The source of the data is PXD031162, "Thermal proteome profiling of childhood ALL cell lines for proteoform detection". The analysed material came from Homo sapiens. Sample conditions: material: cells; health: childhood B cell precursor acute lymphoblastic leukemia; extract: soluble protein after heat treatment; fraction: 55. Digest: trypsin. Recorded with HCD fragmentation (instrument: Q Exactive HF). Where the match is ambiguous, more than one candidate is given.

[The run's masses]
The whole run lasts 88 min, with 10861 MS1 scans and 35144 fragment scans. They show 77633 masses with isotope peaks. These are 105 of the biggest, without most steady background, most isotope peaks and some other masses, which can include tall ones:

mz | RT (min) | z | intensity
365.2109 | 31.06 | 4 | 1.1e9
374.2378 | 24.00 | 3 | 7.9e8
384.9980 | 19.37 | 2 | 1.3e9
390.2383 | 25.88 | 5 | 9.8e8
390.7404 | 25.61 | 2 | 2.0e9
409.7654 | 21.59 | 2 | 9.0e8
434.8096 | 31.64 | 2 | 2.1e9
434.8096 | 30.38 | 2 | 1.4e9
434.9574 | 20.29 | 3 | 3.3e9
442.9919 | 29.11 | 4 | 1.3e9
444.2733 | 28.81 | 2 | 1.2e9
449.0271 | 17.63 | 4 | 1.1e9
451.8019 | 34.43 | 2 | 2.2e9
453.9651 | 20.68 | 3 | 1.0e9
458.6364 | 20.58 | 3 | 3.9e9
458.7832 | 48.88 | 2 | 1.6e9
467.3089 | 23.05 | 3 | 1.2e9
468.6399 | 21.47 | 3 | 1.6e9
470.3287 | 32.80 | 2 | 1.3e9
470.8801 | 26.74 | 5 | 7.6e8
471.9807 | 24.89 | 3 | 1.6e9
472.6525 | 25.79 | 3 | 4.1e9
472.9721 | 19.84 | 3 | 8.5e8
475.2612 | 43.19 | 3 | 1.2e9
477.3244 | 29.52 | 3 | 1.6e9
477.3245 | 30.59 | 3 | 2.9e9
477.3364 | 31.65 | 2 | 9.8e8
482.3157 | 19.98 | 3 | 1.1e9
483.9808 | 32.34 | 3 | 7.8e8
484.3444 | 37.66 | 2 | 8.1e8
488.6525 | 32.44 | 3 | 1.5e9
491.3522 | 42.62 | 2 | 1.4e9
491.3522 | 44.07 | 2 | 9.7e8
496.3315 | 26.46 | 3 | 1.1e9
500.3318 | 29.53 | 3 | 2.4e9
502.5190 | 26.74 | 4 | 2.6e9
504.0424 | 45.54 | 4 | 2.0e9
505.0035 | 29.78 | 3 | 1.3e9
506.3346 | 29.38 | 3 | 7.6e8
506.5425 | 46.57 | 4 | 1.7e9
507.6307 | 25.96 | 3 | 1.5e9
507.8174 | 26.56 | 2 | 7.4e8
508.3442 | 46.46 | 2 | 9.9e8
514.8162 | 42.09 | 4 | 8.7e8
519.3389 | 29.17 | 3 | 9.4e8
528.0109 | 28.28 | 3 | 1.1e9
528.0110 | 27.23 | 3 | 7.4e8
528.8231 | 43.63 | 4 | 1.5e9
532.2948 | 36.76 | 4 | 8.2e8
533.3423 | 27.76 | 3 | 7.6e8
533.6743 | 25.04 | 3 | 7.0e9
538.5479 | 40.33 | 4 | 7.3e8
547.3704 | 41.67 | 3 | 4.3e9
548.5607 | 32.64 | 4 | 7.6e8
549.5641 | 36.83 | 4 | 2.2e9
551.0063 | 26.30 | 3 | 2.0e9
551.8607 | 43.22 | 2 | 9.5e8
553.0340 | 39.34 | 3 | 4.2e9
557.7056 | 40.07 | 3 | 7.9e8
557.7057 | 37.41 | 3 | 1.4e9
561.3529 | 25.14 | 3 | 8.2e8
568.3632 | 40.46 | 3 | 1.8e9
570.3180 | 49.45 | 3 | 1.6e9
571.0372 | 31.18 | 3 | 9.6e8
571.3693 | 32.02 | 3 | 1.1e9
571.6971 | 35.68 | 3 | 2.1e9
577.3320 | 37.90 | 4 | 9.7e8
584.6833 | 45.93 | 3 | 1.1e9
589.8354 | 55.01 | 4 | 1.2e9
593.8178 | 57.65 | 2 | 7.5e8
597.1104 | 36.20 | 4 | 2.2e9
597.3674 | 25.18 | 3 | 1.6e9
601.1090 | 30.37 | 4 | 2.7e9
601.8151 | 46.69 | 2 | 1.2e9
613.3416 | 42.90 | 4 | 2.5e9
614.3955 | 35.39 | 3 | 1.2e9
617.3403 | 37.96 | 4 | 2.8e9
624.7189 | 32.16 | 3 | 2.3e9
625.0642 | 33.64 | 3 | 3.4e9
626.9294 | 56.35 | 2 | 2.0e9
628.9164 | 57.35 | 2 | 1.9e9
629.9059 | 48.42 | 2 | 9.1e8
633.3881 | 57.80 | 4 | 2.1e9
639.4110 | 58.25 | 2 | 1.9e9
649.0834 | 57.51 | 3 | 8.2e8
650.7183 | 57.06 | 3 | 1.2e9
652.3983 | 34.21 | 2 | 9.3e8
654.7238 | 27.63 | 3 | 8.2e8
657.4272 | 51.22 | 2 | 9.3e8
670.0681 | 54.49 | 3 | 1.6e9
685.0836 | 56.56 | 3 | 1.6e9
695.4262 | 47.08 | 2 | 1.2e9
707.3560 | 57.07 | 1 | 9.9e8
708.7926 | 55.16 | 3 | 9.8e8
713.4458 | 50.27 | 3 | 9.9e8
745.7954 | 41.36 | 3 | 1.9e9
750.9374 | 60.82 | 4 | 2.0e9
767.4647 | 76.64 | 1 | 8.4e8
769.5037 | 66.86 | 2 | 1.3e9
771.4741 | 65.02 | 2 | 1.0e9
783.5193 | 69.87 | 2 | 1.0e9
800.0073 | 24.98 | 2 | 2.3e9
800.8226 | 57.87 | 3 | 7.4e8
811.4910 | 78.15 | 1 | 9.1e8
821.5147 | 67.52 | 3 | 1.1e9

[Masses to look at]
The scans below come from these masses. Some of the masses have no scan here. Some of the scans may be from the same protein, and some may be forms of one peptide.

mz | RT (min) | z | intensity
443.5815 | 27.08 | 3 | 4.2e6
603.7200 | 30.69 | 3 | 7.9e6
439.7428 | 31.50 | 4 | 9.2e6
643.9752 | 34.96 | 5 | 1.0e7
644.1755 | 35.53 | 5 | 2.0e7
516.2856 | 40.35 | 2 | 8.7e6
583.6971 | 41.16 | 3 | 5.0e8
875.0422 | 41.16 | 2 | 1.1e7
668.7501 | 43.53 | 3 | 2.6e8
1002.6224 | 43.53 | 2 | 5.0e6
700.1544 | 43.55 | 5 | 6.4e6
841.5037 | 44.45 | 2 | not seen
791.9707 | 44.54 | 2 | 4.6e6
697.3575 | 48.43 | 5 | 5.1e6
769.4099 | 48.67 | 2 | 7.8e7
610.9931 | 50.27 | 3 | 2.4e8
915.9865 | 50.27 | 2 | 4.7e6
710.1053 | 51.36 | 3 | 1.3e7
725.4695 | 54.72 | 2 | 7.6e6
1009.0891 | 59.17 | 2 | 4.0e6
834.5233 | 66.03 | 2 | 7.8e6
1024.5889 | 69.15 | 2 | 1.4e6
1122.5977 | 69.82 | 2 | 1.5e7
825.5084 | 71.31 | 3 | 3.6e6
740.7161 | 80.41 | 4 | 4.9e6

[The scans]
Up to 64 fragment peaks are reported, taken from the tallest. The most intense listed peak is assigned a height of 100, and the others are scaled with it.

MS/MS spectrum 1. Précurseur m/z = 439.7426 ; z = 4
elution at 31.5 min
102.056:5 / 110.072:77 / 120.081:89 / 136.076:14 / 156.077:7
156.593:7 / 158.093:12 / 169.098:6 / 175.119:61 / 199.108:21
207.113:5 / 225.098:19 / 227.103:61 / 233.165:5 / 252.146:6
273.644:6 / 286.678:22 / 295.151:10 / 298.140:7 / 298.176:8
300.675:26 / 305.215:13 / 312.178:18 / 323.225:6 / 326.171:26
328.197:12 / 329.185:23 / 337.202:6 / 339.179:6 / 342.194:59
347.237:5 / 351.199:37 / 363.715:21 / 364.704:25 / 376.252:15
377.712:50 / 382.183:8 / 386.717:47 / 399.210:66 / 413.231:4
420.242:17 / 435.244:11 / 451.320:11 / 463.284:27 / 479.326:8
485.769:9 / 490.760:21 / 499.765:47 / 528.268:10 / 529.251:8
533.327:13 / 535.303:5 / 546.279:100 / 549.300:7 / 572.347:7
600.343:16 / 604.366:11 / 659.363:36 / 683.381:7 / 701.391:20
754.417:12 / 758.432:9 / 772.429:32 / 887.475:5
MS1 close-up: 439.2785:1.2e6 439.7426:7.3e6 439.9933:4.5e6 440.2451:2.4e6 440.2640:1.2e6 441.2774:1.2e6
Leading candidate: (+304.21)-ASHTAPQ(+0.98)VLFSHR
Estimated confidence: near certain, 99%
Lower-ranked matches: none close
From: Actin-related protein 2/3 complex subunit 2 (ARPC2, O15144)
What each peak is: 110.072 is immonium H; 120.081 is immonium F; 156.593 is y2 2+; 158.093 is y1-NH3; 169.098 is int. AP; 175.119 is y1; 199.108 is int. PQ(+0.98)-CO; 225.098 is int. SH; 227.103 is int. PQ(+0.98); 273.644 is y4 2+; 295.151 is y2-NH3; 298.140 is int. APQ(+0.98); 300.675 is b3 2+; 305.215 is cleaved tag; 312.178 is y2; 326.171 is int. PQ(+0.98)V; 342.194 is b4-H2O 2+; 351.199 is b4 2+; 376.252 is b1; 377.712 is b5-H2O 2+; 382.183 is y3-NH3; 386.717 is b5 2+; 399.210 is y3; 435.244 is b6 2+; 463.284 is b2; 490.760 is b7-H2O 2+; 499.765 is b7 2+; 528.268 is y4-H2O; 529.251 is y4-NH3; 546.279 is y4; 549.300 is b8 2+; 572.347 is a3; 600.343 is b3; 659.363 is y5; 683.381 is b4-H2O; 701.391 is b4; 754.417 is b5-H2O; 758.432 is y6; 772.429 is b5; 887.475 is y7

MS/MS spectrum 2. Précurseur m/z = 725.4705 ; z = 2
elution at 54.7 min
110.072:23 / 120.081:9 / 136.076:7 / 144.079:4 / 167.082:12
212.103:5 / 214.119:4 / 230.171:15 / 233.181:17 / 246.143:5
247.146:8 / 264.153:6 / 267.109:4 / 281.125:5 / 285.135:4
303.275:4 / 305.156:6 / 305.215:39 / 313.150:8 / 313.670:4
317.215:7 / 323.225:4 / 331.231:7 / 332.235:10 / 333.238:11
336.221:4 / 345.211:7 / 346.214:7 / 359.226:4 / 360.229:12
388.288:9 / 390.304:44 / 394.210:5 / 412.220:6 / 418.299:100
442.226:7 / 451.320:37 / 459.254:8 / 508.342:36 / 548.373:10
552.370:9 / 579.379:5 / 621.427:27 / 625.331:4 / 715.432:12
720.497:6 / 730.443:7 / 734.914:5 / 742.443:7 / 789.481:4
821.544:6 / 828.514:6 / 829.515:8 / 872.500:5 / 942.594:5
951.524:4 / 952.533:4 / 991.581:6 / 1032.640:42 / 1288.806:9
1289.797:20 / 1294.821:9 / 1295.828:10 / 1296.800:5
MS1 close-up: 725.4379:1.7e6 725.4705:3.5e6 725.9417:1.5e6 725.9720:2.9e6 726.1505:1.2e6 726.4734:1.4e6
Leading candidate: (+304.21)-LPNTVLGK(+304.21)
Estimated confidence: near certain, 99%
Lower-ranked matches: none close
From: EH domain-containing protein 1 (EHD1, Q9H4M9)
What each peak is: 212.103 is int. PN; 305.215 is cleaved tag; 313.150 is int. PNT; 390.304 is a1; 412.220 is int. PNTV; 418.299 is b1; 451.320 is y1; 508.342 is y2; 621.427 is y3; 720.497 is y4; 730.443 is b4; 821.544 is y5; 829.515 is b5; 942.594 is b6; 1032.640 is y7

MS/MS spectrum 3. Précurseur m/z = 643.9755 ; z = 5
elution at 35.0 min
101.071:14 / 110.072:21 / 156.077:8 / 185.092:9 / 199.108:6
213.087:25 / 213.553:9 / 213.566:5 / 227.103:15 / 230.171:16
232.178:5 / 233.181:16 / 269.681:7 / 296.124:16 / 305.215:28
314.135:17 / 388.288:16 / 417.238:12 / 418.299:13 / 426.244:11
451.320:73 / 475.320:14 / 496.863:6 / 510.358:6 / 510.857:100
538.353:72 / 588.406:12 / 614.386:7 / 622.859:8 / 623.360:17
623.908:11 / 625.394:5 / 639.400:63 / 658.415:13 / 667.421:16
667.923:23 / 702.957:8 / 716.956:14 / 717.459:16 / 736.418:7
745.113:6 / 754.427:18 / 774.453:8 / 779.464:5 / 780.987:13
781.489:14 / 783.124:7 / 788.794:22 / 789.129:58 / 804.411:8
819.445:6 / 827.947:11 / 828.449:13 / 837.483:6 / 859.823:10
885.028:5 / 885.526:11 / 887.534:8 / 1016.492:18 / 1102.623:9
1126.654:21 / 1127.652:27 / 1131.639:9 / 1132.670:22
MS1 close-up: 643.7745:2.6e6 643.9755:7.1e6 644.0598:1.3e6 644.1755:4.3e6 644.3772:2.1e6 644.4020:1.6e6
Leading candidate: (+304.21)-LGIK(+304.21)PESVQPHRPTTNPN(+0.98)TSK(+304.21) picked at isotope +1
Estimated confidence: very likely, 90%
Lower-ranked matches: none close
From: Cysteine and glycine-rich protein 2 (CSRP2, Q16527)
What each peak is: 101.071 is immonium Q; 110.072 is immonium H; 185.092 is int. PN(+0.98)-CO; 199.108 is int. PT; 213.087 is int. PN(+0.98); 227.103 is int. PE; 269.681 is y2 2+; 296.124 is int. PES-H2O; 305.215 is cleaved tag; 314.135 is int. PES; 417.238 is y5-H2O 2+; 418.299 is b1; 426.244 is y5 2+; 451.320 is y1; 475.320 is b2; 510.857 is b4 2+; 538.353 is y2; 588.406 is b3; 623.908 is b6 2+; 639.400 is y3; 658.415 is b7-H2O 2+; 667.421 is b7 2+; 667.923 is b7 2+ M+1; 716.956 is b8 2+; 717.459 is b8 2+ M+1; 736.418 is y4-H2O; 754.427 is y4; 780.987 is b9 2+; 781.489 is b9 2+ M+1; 788.794 is b16 3+; 789.129 is b16 3+ M+1; 827.947 is y12 2+; 828.449 is y12 2+ M+1

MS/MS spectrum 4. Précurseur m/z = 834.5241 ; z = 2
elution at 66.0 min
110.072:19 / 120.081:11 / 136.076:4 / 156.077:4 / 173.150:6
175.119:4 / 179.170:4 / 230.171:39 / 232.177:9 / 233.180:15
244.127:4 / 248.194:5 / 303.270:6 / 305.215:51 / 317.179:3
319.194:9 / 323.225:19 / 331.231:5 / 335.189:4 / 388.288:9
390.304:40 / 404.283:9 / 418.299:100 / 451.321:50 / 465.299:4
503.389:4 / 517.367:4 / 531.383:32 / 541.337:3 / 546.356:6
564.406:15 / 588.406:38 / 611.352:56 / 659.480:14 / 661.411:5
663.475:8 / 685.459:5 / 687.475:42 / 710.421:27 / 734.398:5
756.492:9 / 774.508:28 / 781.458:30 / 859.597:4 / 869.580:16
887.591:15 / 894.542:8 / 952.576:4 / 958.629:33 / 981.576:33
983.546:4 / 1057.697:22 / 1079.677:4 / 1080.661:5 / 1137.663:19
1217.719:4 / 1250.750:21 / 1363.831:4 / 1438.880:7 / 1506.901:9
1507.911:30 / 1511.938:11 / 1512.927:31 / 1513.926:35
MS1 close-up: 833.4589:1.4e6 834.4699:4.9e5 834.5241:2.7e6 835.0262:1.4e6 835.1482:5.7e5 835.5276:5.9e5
Leading candidate: (+304.21)-ILGVSLAVC(+57.02)K(+304.21)
Estimated confidence: near certain, 99%
Lower-ranked matches: none close
From: Alpha-enolase (ENO1, P06733) (or a close relative)
What each peak is: 305.215 is cleaved tag; 390.304 is a1; 418.299 is b1; 451.321 is y1; 503.389 is a2; 531.383 is b2; 588.406 is b3; 611.352 is y2; 659.480 is a4; 687.475 is b4; 710.421 is y3; 756.492 is b5-H2O; 774.508 is b5; 781.458 is y4; 859.597 is a6; 869.580 is b6-H2O; 887.591 is b6; 894.542 is y5; 958.629 is b7; 981.576 is y6; 1057.697 is b8; 1137.663 is y8; 1217.719 is b9; 1250.750 is y9

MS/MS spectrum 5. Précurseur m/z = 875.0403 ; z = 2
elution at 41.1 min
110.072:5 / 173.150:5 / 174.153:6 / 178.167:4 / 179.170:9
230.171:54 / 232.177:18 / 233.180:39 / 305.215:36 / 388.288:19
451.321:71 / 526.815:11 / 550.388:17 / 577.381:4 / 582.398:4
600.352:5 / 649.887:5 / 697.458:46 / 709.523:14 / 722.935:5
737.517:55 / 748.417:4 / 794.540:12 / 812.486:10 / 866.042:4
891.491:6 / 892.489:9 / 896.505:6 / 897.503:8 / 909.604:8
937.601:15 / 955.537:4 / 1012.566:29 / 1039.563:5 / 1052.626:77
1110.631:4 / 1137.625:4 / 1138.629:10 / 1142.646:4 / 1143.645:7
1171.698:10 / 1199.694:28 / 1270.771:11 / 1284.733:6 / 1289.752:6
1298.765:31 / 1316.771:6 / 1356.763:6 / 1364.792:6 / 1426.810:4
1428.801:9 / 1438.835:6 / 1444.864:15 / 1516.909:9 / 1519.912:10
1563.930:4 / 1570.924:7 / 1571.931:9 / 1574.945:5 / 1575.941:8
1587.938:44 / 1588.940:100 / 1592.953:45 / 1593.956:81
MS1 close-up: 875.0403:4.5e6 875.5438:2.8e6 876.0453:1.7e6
Leading candidate: (+304.21)-K(+304.21)GE(+14.02)DFVK(+304.21)
Estimated confidence: very likely, 90%
Lower-ranked matches: none close
From: Malate dehydrogenase, mitochondrial (MDH2, P40926)
What each peak is: 305.215 is cleaved tag; 451.321 is y1; 526.815 is b4 2+; 550.388 is y2; 600.352 is b5 2+; 649.887 is b6 2+; 697.458 is y3; 709.523 is a1; 737.517 is b1; 794.540 is b2; 812.486 is y4; 866.042 is prec-H2O 2+; 909.604 is a3; 937.601 is b3; 955.537 is y5; 1012.566 is y6; 1052.626 is b4; 1171.698 is a5; 1199.694 is b5; 1270.771 is a6; 1298.765 is b6

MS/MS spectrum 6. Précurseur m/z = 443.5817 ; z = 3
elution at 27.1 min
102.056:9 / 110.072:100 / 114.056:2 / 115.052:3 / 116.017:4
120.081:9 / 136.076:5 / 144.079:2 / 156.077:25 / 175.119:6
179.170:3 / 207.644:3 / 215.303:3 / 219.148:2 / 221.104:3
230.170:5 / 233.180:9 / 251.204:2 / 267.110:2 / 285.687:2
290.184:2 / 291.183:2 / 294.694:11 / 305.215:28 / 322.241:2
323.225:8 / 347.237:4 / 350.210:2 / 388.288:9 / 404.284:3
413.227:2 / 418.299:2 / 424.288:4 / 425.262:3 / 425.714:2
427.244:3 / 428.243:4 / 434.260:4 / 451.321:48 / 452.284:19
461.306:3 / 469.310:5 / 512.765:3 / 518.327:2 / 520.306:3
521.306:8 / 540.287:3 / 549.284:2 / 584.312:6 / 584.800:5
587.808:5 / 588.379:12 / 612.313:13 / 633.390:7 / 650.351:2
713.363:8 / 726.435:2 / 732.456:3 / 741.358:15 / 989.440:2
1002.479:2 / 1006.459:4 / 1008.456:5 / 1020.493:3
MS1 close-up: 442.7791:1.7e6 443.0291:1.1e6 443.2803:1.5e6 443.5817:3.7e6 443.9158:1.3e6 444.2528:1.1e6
Leading candidate: unknown

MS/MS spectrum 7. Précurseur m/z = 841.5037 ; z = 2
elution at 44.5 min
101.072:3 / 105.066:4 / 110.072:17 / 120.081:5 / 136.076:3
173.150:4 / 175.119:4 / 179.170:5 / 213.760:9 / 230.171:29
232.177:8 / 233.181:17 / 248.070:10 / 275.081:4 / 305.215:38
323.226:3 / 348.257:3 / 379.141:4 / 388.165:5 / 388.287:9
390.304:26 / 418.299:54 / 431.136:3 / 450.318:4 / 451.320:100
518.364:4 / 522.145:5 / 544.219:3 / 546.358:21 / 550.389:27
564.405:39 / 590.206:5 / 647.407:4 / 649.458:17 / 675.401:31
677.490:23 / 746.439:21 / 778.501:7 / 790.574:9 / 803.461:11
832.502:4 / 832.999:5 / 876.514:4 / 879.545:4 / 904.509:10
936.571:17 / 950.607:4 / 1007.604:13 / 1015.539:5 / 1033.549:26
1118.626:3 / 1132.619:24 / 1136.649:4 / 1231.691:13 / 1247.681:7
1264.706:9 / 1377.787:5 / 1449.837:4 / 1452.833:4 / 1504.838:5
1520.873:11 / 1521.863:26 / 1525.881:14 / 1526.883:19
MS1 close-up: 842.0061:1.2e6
Leading candidate: (+304.21)-IQEAGTEVVK(+304.21)
Estimated confidence: near certain, 99%
Lower-ranked matches: none close
From: Malate dehydrogenase, mitochondrial (MDH2, P40926)
What each peak is: 101.072 is immonium Q; 305.215 is cleaved tag; 390.304 is a1; 418.299 is b1; 451.320 is y1; 518.364 is a2; 546.358 is b2; 550.389 is y2; 647.407 is a3; 649.458 is y3; 675.401 is b3; 746.439 is b4; 778.501 is y4; 803.461 is b5; 832.502 is prec-H2O 2+; 832.999 is prec-H2O 2+ M+1; 876.514 is a6; 879.545 is y5; 904.509 is b6; 936.571 is y6; 1007.604 is y7; 1015.539 is b7-H2O; 1033.549 is b7; 1132.619 is b8; 1136.649 is y8; 1231.691 is b9; 1247.681 is y9-NH3; 1264.706 is y9

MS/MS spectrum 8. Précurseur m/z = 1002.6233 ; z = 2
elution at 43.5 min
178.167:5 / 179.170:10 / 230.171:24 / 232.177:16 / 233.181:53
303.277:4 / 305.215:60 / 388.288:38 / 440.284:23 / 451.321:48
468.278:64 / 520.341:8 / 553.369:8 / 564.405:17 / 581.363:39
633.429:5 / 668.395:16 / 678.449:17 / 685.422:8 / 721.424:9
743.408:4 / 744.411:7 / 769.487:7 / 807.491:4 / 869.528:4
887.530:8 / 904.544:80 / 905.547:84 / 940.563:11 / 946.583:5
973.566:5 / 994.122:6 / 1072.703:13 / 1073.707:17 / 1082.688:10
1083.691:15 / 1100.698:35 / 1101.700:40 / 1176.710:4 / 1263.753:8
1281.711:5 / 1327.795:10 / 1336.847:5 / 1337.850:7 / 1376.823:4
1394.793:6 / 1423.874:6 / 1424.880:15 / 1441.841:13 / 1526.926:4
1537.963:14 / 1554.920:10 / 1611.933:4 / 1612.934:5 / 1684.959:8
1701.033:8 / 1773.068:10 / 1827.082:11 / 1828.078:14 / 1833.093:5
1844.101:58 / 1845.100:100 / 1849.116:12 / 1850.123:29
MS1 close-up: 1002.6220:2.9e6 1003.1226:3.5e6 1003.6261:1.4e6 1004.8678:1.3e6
Leading candidate: (+304.21)-YISK(+304.21)PENLK(+304.21)
Estimated confidence: near certain, 99%
Lower-ranked matches: none close
From: Calcium-binding protein 39 (CAB39, Q9Y376) (or a close relative)
What each peak is: 305.215 is cleaved tag; 440.284 is a1; 451.321 is y1; 468.278 is b1; 553.369 is a2; 564.405 is y2; 581.363 is b2; 633.429 is int. ISK(+304.21); 668.395 is b3; 678.449 is y3; 807.491 is y4; 904.544 is y5; 905.547 is y5 M+1; 1072.703 is a4; 1073.707 is a4 M+1; 1082.688 is b4-H2O; 1100.698 is b4; 1101.700 is b4 M+1; 1336.847 is y6; 1337.850 is y6 M+1; 1423.874 is y7

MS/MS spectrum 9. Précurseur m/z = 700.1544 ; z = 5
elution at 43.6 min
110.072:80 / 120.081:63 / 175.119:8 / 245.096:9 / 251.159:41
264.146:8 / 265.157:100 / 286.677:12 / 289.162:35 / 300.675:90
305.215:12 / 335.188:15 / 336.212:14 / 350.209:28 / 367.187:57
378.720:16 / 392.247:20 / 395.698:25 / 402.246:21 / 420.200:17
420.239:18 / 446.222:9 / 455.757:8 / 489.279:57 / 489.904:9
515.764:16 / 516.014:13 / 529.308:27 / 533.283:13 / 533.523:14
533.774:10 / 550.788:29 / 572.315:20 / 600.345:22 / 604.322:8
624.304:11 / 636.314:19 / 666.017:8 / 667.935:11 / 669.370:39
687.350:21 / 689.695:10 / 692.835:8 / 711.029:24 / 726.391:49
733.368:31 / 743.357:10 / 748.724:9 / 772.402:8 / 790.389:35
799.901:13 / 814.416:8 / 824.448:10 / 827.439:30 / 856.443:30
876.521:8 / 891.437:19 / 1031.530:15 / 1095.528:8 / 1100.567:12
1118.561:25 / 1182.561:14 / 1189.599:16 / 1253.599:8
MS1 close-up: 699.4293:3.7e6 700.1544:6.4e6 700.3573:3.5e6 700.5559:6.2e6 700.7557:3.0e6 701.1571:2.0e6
Leading candidate: (+304.21)-SHAVGTAGDM(+15.99)HTLLPGHGALASGFTGPM(+15.99)SLGGR
Estimated confidence: near certain, 99%
Lower-ranked matches: none close
From: Transcription factor E2-alpha (TCF3, P15923)
What each peak is: 110.072 is immonium H; 120.081 is immonium F; 175.119 is y1; 245.096 is int. PM(+15.99); 265.157 is b2 2+; 289.162 is y3; 300.675 is b3 2+; 305.215 is cleaved tag; 335.188 is y7-CH4SO 2+; 350.209 is b4 2+; 367.187 is y7 2+; 378.720 is b5 2+; 392.247 is b1; 395.698 is y8 2+; 402.246 is y4; 420.200 is int. PGHGA; 420.239 is b6-H2O 2+; 446.222 is y9 2+; 455.757 is b7-H2O 2+; 489.279 is y5; 529.308 is b2; 533.283 is int. PGHGAL; 550.788 is b9 2+; 572.315 is y6-CH4SO; 600.345 is b3; 624.304 is b10 2+; 636.314 is y6; 669.370 is y7-CH4SO; 687.350 is b18 3+; 692.835 is b11 2+; 711.029 is b19 3+; 726.391 is y8-CH4SO; 733.368 is y7; 743.357 is b12 2+; 748.724 is b20 3+; 772.402 is b21 3+; 790.389 is y8; 799.901 is b13 2+; 827.439 is y9-CH4SO; 856.443 is b14 2+; 891.437 is y9; 1031.530 is y11-CH4SO; 1095.528 is y11; 1100.567 is b9; 1118.561 is y12-CH4SO; 1182.561 is y12; 1189.599 is y13-CH4SO; 1253.599 is y13

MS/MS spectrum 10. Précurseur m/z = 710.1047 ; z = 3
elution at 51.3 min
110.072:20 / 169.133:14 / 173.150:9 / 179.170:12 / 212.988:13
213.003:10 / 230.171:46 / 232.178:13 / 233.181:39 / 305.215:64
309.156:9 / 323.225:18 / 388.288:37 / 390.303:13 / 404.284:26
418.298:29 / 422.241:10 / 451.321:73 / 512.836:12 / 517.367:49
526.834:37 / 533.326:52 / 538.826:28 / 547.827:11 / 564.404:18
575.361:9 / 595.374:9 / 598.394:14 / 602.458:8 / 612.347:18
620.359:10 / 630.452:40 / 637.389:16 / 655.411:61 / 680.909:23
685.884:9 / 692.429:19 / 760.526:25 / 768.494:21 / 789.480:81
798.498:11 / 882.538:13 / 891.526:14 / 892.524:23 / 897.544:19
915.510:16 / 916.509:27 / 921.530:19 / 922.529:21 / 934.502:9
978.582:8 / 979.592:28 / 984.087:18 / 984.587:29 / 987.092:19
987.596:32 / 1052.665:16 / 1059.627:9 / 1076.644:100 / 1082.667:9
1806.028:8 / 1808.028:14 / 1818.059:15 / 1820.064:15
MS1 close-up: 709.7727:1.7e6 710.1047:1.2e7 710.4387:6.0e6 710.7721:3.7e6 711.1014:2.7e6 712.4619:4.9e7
Leading candidate: (+304.21)-LN(+0.98)SK(+304.21)PPNIGFK(+304.21)
Estimated confidence: near certain, 99%
Lower-ranked matches: none close
From: Developmentally-regulated GTP-binding protein 1 (DRG1, Q9Y295)
What each peak is: 305.215 is cleaved tag; 309.156 is int. PPN; 390.303 is a1; 418.298 is b1; 422.241 is int. PPNI; 451.321 is y1; 526.834 is b4 2+; 533.326 is b2; 538.826 is y7 2+; 575.361 is b5 2+; 598.394 is y2; 620.359 is b3; 655.411 is y3; 680.909 is b7 2+; 768.494 is y4; 789.480 is y9-H2O 2+; 798.498 is y9 2+; 882.538 is y5; 979.592 is y6; 1052.665 is b4; 1059.627 is y7-NH3; 1076.644 is y7

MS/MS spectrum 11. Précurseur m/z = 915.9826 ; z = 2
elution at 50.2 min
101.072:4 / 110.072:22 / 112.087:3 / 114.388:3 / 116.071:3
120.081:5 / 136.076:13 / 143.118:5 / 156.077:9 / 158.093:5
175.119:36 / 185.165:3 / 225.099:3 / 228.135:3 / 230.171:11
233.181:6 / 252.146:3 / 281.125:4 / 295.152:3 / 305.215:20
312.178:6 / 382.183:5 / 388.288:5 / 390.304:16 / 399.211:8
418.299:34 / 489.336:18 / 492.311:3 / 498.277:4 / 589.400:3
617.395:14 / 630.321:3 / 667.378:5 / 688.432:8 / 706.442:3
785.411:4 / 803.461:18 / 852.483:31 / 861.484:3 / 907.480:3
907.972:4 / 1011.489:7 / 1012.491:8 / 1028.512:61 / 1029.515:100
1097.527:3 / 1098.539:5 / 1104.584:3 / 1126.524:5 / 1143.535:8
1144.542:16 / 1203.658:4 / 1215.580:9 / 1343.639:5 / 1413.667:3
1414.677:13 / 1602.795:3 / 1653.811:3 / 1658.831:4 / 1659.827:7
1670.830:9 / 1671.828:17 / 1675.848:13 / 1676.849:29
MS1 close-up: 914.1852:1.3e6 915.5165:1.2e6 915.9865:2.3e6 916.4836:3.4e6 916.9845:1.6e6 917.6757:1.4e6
Leading candidate: (+304.21)-LAQAN(+0.98)GWGVMVSHR
Estimated confidence: near certain, 99%
Lower-ranked matches: none close
From: Alpha-enolase (ENO1, P06733)
What each peak is: 101.072 is immonium Q; 110.072 is immonium H; 112.087 is immonium R-NH3; 158.093 is y1-NH3; 175.119 is y1; 225.099 is int. SH; 295.152 is y2-NH3; 305.215 is cleaved tag; 312.178 is y2; 382.183 is y3-NH3; 390.304 is a1; 399.211 is y3; 418.299 is b1; 489.336 is b2; 498.277 is y4; 589.400 is a3; 617.395 is b3; 688.432 is b4; 785.411 is y7; 803.461 is b5; 907.480 is prec-NH3 2+; 1011.489 is y9-NH3; 1012.491 is y9-NH3 M+1; 1028.512 is y9; 1143.535 is y10; 1413.667 is y13

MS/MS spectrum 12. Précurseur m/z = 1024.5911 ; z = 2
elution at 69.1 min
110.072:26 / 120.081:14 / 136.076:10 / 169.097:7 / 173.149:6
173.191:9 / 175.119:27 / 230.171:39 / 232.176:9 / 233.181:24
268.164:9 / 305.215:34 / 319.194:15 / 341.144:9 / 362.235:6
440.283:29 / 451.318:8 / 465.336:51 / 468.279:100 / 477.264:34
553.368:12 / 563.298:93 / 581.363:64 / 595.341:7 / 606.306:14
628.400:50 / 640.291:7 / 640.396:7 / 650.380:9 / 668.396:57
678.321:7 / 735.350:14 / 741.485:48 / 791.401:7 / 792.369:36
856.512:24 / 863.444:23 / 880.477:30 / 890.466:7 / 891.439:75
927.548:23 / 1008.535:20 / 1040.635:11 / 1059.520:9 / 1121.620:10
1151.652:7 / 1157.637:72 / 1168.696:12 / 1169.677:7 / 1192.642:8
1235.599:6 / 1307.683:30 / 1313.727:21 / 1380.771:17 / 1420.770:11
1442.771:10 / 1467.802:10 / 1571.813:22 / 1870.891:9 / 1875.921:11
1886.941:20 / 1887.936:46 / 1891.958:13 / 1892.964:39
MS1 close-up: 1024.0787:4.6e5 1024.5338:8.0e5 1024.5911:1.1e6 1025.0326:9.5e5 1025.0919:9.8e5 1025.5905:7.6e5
Leading candidate: not identified

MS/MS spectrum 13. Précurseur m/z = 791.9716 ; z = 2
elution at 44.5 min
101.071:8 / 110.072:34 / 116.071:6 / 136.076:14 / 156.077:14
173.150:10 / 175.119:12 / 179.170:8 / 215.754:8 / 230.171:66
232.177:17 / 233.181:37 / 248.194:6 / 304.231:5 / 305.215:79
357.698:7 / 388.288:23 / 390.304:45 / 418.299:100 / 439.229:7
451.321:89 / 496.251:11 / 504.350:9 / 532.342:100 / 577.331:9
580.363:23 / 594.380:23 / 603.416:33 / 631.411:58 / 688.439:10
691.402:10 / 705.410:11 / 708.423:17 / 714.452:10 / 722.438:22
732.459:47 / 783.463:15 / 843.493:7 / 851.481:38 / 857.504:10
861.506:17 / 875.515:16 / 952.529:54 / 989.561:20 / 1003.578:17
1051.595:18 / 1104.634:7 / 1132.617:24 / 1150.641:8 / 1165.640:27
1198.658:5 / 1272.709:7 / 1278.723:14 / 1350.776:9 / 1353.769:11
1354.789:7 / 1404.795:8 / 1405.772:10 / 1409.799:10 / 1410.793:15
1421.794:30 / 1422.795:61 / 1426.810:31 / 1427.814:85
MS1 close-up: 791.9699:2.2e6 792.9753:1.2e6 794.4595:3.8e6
Leading candidate: (+304.21)-LNVTEQE(+14.02)K(+304.21)
Estimated confidence: toss-up, 60%
Lower-ranked matches: (+304.21)-LNVTE(+14.02)QEK(+304.21) [long shot, 30%]
These differ only in where the modification sits.
From: Alpha-enolase (ENO1, P06733)
What each peak is, assuming the first: 101.071 is immonium Q; 305.215 is cleaved tag; 390.304 is a1; 418.299 is b1; 451.321 is y1; 504.350 is a2; 532.342 is b2; 594.380 is y2; 603.416 is a3; 631.411 is b3; 705.410 is y3-NH3; 714.452 is b4-H2O; 722.438 is y3; 732.459 is b4; 783.463 is prec-NH3 2+; 843.493 is b5-H2O; 851.481 is y4; 861.506 is b5; 952.529 is y5; 989.561 is b6; 1051.595 is y6; 1132.617 is b7; 1165.640 is y7

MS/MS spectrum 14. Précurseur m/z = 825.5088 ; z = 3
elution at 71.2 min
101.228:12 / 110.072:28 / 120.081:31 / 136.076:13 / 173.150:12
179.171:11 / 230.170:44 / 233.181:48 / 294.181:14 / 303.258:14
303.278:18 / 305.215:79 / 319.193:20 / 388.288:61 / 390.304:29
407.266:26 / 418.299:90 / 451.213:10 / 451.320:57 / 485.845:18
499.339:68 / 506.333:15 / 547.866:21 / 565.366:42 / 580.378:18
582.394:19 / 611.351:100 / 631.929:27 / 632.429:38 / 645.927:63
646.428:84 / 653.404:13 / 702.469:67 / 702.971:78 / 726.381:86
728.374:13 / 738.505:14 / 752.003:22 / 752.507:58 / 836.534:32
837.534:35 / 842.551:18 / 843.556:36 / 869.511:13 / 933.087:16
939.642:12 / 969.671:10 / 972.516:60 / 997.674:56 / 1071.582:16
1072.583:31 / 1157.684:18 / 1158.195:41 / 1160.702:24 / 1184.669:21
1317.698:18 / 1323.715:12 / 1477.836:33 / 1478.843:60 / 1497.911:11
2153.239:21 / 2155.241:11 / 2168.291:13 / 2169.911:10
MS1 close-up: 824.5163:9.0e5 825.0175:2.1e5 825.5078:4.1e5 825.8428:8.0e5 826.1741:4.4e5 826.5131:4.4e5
Leading candidate: (+304.21)-LFK(+304.21)PPVLVFVDC(+57.02)K(+304.21)
Estimated confidence: near certain, 99%
Lower-ranked matches: none close
From: Probable ATP-dependent RNA helicase DDX59 (DDX59, Q5T1V6)
What each peak is: 120.081 is immonium F; 294.181 is int. PPV; 305.215 is cleaved tag; 390.304 is a1; 407.266 is int. PPVL; 418.299 is b1; 451.320 is y1; 499.339 is b3 2+; 506.333 is int. PPVLV; 547.866 is b4 2+; 565.366 is b2; 580.378 is int. FK(+304.21); 611.351 is y2; 645.927 is b6 2+; 646.428 is b6 2+ M+1; 653.404 is int. PPVLVF; 702.469 is b7 2+; 702.971 is b7 2+ M+1; 726.381 is y3; 752.003 is b8 2+; 969.671 is a3; 972.516 is y5; 997.674 is b3; 1071.582 is y6; 1184.669 is y7; 1477.836 is y10

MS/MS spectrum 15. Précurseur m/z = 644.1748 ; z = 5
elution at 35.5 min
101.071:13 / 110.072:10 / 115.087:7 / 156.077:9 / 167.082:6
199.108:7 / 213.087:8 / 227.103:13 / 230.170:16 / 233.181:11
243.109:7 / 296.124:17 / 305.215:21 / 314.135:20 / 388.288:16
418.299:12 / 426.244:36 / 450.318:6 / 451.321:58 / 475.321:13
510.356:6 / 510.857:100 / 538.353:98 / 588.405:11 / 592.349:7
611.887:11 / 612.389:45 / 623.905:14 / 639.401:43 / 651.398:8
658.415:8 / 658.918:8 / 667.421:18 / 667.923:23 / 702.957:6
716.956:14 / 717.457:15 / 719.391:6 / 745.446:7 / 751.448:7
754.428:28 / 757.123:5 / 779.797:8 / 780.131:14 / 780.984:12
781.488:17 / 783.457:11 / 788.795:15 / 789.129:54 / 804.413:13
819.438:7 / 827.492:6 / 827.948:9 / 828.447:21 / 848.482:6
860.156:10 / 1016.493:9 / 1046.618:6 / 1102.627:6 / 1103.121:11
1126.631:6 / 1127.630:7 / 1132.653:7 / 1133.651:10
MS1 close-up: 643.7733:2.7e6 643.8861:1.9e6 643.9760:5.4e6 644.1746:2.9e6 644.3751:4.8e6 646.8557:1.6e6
Leading candidate: (+304.21)-LGIK(+304.21)PESVQPHRPTTNPN(+0.98)TSK(+304.21) picked at isotope +2
Estimated confidence: very likely, 90%
Lower-ranked matches: none close
From: Cysteine and glycine-rich protein 2 (CSRP2, Q16527)
What each peak is: 101.071 is immonium Q; 110.072 is immonium H; 199.108 is int. PT; 213.087 is int. PN(+0.98); 227.103 is int. PE; 296.124 is int. PES-H2O; 305.215 is cleaved tag; 314.135 is int. PES; 418.299 is b1; 426.244 is y5 2+; 451.321 is y1; 475.321 is b2; 510.857 is b4 2+; 538.353 is y2; 588.405 is b3; 623.905 is b6 2+; 639.401 is y3; 658.415 is b7-H2O 2+; 658.918 is b7-H2O 2+ M+1; 667.421 is b7 2+; 667.923 is b7 2+ M+1; 716.956 is b8 2+; 717.457 is b8 2+ M+1; 754.428 is y4; 780.984 is b9 2+; 781.488 is b9 2+ M+1; 788.795 is b16 3+; 789.129 is b16 3+ M+1; 819.438 is y12-NH3 2+; 827.948 is y12 2+; 828.447 is y12 2+ M+1

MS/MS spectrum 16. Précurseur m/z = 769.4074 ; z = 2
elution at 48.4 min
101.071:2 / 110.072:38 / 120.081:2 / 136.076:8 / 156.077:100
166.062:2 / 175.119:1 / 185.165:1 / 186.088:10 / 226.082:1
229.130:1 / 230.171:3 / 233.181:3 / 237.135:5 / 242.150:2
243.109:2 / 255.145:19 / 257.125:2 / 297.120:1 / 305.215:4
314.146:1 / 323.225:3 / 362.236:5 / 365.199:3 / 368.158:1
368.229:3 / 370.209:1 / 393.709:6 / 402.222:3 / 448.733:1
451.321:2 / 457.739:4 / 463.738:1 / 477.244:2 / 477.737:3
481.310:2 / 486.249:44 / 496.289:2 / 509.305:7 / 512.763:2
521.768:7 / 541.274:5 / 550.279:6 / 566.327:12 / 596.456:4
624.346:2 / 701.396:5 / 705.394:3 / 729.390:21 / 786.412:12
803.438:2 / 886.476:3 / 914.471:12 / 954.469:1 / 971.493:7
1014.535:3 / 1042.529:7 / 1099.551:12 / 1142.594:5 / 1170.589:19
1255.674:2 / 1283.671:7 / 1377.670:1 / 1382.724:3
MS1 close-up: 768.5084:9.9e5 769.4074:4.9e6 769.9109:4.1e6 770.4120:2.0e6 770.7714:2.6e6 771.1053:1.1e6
Leading candidate: (+304.21)-GFGYGQGAGALVH
Estimated confidence: near certain, 99%
Lower-ranked matches: none close
From: Cysteine and glycine-rich protein 2 (CSRP2, Q16527)
What each peak is: 101.071 is immonium Q; 110.072 is immonium H; 120.081 is immonium F; 136.076 is immonium Y; 156.077 is y1; 186.088 is int. GQ; 237.135 is y2-H2O; 242.150 is int. GAL; 243.109 is int. GQG; 255.145 is y2; 257.125 is int. QGA; 305.215 is cleaved tag; 314.146 is int. GQGA; 362.236 is b1; 368.229 is y3; 481.310 is a2; 496.289 is y5; 509.305 is b2; 566.327 is b3; 624.346 is y7; 701.396 is a4; 729.390 is b4; 786.412 is b5; 886.476 is a6; 914.471 is b6; 954.469 is b7-NH3; 971.493 is b7; 1014.535 is a8; 1042.529 is b8; 1099.551 is b9; 1142.594 is a10; 1170.589 is b10; 1255.674 is a11; 1283.671 is b11

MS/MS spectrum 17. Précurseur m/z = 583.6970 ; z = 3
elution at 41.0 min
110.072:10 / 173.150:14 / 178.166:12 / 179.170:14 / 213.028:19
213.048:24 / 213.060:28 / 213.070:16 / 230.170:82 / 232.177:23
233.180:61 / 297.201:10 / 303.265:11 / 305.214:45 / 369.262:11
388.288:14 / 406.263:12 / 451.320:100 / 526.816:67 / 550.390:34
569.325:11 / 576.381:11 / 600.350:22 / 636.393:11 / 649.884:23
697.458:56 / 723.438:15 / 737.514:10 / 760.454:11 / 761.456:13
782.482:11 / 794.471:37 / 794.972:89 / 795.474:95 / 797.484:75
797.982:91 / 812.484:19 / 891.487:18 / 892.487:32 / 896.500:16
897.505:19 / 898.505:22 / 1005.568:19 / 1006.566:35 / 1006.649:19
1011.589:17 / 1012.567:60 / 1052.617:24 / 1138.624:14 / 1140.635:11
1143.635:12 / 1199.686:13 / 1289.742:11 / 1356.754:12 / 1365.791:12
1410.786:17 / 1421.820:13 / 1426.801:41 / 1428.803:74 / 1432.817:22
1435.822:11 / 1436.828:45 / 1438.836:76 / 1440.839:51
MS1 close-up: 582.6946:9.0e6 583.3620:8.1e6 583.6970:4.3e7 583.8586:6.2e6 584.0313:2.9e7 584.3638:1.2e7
The same neutral mass as scan 5, in a different charge state and at about the same time. Recurring here: that scan's b5, b5 2+, b6 2+, y1, y2, y3, y4 and y6.
Leading candidate: (+304.21)-K(+304.21)GE(+14.02)DFVK(+304.21)
Estimated confidence: very likely, 85%
Lower-ranked matches: none close
From: Malate dehydrogenase, mitochondrial (MDH2, P40926)
What each peak is: 305.214 is cleaved tag; 369.262 is b1 2+; 451.320 is y1; 526.816 is b4 2+; 550.390 is y2; 600.350 is b5 2+; 649.884 is b6 2+; 697.458 is y3; 737.514 is b1; 794.471 is y4-H2O; 812.484 is y4; 1012.567 is y6; 1052.617 is b4; 1199.686 is b5

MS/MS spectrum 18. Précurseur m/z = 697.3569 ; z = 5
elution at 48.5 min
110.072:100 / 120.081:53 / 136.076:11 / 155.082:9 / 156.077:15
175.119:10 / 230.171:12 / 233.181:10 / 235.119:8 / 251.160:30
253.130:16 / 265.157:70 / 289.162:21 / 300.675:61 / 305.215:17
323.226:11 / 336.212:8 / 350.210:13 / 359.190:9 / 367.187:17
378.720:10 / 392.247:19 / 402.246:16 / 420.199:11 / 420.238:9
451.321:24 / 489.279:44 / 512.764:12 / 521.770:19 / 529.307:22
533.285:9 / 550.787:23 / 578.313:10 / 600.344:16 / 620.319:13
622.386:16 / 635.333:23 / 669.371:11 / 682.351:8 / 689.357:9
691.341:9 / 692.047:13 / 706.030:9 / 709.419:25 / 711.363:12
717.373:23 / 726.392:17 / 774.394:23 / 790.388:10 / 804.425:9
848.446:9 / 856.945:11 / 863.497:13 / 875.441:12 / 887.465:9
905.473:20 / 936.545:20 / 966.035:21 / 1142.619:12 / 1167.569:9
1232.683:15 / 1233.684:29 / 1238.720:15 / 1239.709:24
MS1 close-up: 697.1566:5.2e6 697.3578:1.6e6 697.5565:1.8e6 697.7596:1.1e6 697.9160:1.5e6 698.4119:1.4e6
Leading candidate: (+304.21)-SHAVGTAGDM(+15.99)HTLLPGHGALASGFTGPMSLGGR picked at isotope +2
Estimated confidence: likely, 75%
Lower-ranked matches: (+304.21)-SHAVGTAGDMHTLLP(+15.99)GHGALASGFTGPMSLGGR picked at isotope +2 [long shot, 15%]
These differ only in where the modification sits.
From: Transcription factor E2-alpha (TCF3, P15923)
What each peak is, assuming the first: 110.072 is immonium H; 120.081 is immonium F; 155.082 is int. PG; 175.119 is y1; 265.157 is b2 2+; 289.162 is y3; 300.675 is b3 2+; 305.215 is cleaved tag; 350.210 is b4 2+; 359.190 is y7 2+; 378.720 is b5 2+; 392.247 is b1; 402.246 is y4; 420.199 is int. PGHGA; 420.238 is b6-H2O 2+; 489.279 is y5; 529.307 is b2; 533.285 is int. PGHGAL; 550.787 is b9 2+; 600.344 is b3; 620.319 is y6; 711.363 is y15 2+; 717.373 is y7; 774.394 is y8; 875.441 is y9

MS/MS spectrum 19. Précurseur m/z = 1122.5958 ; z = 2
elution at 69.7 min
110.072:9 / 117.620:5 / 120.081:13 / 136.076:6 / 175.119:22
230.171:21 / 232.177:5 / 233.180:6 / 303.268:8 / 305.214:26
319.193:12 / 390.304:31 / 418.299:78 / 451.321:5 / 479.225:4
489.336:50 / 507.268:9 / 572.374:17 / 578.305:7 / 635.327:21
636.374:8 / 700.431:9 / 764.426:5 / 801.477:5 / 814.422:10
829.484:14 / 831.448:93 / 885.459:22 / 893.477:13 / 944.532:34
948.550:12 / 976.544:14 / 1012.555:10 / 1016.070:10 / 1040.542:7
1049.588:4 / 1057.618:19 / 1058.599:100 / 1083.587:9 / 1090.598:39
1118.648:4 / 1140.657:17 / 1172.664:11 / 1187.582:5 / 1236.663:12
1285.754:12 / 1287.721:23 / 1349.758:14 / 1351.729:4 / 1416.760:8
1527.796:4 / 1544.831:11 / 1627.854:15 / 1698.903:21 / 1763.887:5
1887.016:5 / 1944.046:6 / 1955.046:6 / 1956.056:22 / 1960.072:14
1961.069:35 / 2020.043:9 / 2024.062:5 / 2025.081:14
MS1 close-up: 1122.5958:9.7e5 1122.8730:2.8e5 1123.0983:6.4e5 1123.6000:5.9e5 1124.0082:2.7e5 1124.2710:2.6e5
Leading candidate: (+304.21)-LAM(+15.99)QEFM(+15.99)ILPVGAANFR
Estimated confidence: near certain, 99%
Lower-ranked matches: none close
From: Alpha-enolase (ENO1, P06733)
What each peak is: 120.081 is immonium F; 175.119 is y1; 305.214 is cleaved tag; 390.304 is a1; 418.299 is b1; 489.336 is b2; 507.268 is y4; 572.374 is b3-CH4SO; 578.305 is y5; 635.327 is y6; 636.374 is b3; 700.431 is b4-CH4SO; 764.426 is b4; 814.422 is y8-NH3; 831.448 is y8; 893.477 is b5; 944.532 is y9; 976.544 is b6-CH4SO; 1040.542 is b6; 1057.618 is y10; 1090.598 is prec-CH4SO 2+; 1140.657 is y11-CH4SO; 1187.582 is b7; 1236.663 is b8-CH4SO; 1287.721 is y12-CH4SO; 1351.729 is y12; 1416.760 is y13-CH4SO; 1544.831 is y14-CH4SO

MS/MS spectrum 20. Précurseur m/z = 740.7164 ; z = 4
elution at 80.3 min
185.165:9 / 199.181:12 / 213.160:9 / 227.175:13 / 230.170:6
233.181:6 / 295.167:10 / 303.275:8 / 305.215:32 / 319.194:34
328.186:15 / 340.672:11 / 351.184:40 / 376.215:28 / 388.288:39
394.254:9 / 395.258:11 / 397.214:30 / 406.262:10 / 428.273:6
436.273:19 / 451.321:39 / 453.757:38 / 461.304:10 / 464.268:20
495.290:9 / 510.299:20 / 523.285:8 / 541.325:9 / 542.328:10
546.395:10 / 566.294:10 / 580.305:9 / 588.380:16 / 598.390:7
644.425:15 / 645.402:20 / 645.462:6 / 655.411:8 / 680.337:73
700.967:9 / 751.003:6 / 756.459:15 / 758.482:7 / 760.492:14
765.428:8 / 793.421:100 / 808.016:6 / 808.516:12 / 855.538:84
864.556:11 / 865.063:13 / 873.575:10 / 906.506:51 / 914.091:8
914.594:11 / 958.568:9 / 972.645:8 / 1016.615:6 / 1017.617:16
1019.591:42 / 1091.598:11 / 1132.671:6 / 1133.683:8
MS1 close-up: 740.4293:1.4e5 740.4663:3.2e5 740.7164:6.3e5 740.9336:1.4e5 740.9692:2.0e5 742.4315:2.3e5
Leading candidate: (+304.21)-TC(+57.02)NLILIVLDVLK(+304.21)PLGHK(+304.21) picked at isotope +1
Estimated confidence: near certain, 99%
Lower-ranked matches: none close
From: Developmentally-regulated GTP-binding protein 1 (DRG1, Q9Y295)
What each peak is: 185.165 is int. IV-CO; 199.181 is int. LI-CO; 213.160 is int. IV; 227.175 is int. LI; 305.215 is cleaved tag; 328.186 is int. VLD; 406.262 is b1; 428.273 is y5 2+; 451.321 is y1; 546.395 is int. LK(+304.21); 566.294 is b2; 588.380 is y2; 644.425 is y6 2+; 645.402 is y3; 645.462 is int. VLK(+304.21); 680.337 is b3; 700.967 is y7 2+; 758.482 is y4; 760.492 is int. DVLK(+304.21); 765.428 is a4; 793.421 is b4; 808.016 is y9 2+; 808.516 is y9 2+ M+1; 855.538 is y5; 864.556 is y10 2+; 865.063 is y10 2+ M+1; 906.506 is b5; 914.091 is y11 2+; 914.594 is y11 2+ M+1; 1019.591 is b6; 1132.671 is b7; 1133.683 is b7 M+1

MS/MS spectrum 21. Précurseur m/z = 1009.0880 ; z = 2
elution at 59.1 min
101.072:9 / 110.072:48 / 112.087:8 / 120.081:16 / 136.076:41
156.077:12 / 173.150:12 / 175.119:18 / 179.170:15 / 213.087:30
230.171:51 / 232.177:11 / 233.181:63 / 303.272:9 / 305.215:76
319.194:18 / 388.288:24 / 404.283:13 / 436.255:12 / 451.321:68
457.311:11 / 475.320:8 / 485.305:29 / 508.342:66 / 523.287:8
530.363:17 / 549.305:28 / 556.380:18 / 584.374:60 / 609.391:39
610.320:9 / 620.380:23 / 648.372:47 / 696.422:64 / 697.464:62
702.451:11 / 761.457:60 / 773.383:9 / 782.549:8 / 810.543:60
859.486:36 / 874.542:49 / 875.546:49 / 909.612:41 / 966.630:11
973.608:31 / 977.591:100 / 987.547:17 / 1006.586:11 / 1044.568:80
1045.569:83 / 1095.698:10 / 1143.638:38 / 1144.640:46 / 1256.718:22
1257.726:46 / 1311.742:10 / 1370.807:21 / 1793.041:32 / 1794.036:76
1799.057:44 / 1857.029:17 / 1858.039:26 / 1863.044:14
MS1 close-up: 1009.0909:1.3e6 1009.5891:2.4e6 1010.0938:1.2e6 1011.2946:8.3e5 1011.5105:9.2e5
Leading candidate: (+304.21)-PM(+15.99)VLLVGQYSTGK(+304.21)
Estimated confidence: near certain, 99%
Lower-ranked matches: none close
From: EH domain-containing protein 1 (EHD1, Q9H4M9) (or a close relative)
What each peak is: 101.072 is immonium Q; 136.076 is immonium Y; 305.215 is cleaved tag; 451.321 is y1; 485.305 is b2-CH4SO; 508.342 is y2; 549.305 is b2; 584.374 is b3-CH4SO; 609.391 is y3; 620.380 is a3; 648.372 is b3; 696.422 is y4; 761.457 is b4; 810.543 is b5-CH4SO; 859.486 is y5; 874.542 is b5; 875.546 is b5 M+1; 909.612 is b6-CH4SO; 966.630 is b7-CH4SO; 973.608 is b6; 987.547 is y6; 1044.568 is y7; 1045.569 is y7 M+1; 1143.638 is y8; 1144.640 is y8 M+1; 1256.718 is y9

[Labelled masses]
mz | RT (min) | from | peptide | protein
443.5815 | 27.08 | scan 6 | unknown | -
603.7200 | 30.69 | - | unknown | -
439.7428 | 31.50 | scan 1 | (+304.21)-ASHTAPQ(+0.98)VLFSHR | ARPC2
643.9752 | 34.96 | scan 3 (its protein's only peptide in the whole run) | (+304.21)-LGIK(+304.21)PESVQPHRPTTNPN(+0.98)TSK(+304.21) picked at isotope +1 | CSRP2 (rests on one peptide)
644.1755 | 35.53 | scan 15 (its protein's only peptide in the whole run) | (+304.21)-LGIK(+304.21)PESVQPHRPTTNPN(+0.98)TSK(+304.21) picked at isotope +2 | CSRP2 (rests on one peptide)
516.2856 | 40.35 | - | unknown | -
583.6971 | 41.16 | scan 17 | (+304.21)-K(+304.21)GE(+14.02)DFVK(+304.21) | MDH2
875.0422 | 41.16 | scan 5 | (+304.21)-K(+304.21)GE(+14.02)DFVK(+304.21) | MDH2
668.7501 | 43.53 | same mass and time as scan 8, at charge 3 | (+304.21)-YISK(+304.21)PENLK(+304.21) | CAB39 (or a close relative)
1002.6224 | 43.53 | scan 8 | (+304.21)-YISK(+304.21)PENLK(+304.21) | CAB39 (or a close relative)
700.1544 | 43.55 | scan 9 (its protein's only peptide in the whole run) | (+304.21)-SHAVGTAGDM(+15.99)HTLLPGHGALASGFTGPM(+15.99)SLGGR | TCF3 (rests on one peptide)
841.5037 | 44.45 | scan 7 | (+304.21)-IQEAGTEVVK(+304.21) | MDH2
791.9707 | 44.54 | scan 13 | (+304.21)-LNVTEQE(+14.02)K(+304.21) (site uncertain) | ENO1
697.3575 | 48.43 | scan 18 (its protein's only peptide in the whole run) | (+304.21)-SHAVGTAGDM(+15.99)HTLLPGHGALASGFTGPMSLGGR picked at isotope +2 (site uncertain) | TCF3 (rests on one peptide)
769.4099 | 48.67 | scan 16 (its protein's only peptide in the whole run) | (+304.21)-GFGYGQGAGALVH | CSRP2 (rests on one peptide)
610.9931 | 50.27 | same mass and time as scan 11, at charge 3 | (+304.21)-LAQAN(+0.98)GWGVMVSHR | ENO1
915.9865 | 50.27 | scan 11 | (+304.21)-LAQAN(+0.98)GWGVMVSHR | ENO1
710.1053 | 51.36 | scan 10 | (+304.21)-LN(+0.98)SK(+304.21)PPNIGFK(+304.21) | DRG1
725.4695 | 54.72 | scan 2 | (+304.21)-LPNTVLGK(+304.21) | EHD1
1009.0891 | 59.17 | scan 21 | (+304.21)-PM(+15.99)VLLVGQYSTGK(+304.21) | EHD1 (or a close relative)
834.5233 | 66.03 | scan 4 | (+304.21)-ILGVSLAVC(+57.02)K(+304.21) | ENO1 (or a close relative)
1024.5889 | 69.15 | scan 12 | unknown | -
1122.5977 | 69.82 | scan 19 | (+304.21)-LAM(+15.99)QEFM(+15.99)ILPVGAANFR | ENO1
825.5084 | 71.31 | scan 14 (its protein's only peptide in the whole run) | (+304.21)-LFK(+304.21)PPVLVFVDC(+57.02)K(+304.21) | DDX59 (rests on one peptide)
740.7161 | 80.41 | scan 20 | (+304.21)-TC(+57.02)NLILIVLDVLK(+304.21)PLGHK(+304.21) picked at isotope +1 | DRG1

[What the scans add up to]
- Scans 2 and 21: 2 peptides of EH domain-containing protein 1 (EHD1, Q9H4M9). These scans cover residues 59-71 and 476-483 of its 534 residues. 1 of the peptides could also come from a close relative.
- Scans 3, 15 and 16: 2 peptides of Cysteine and glycine-rich protein 2 (CSRP2, Q16527). These scans cover residues 88-108 and 179-191 of its 193 residues.
- Scans 4, 11, 13 and 19: 4 peptides of Alpha-enolase (ENO1, P06733). These scans cover residues 82-89, 111-120, 163-179 and 359-372 of its 434 residues. 1 of the peptides could also come from a close relative.
- Scans 5, 7 and 17: 2 peptides of Malate dehydrogenase, mitochondrial (MDH2, P40926). These scans cover residues 230-239 and 329-335 of its 338 residues.
- Scans 10 and 20: 2 peptides of Developmentally-regulated GTP-binding protein 1 (DRG1, Q9Y295). These scans cover residues 141-158 and 172-182 of its 367 residues.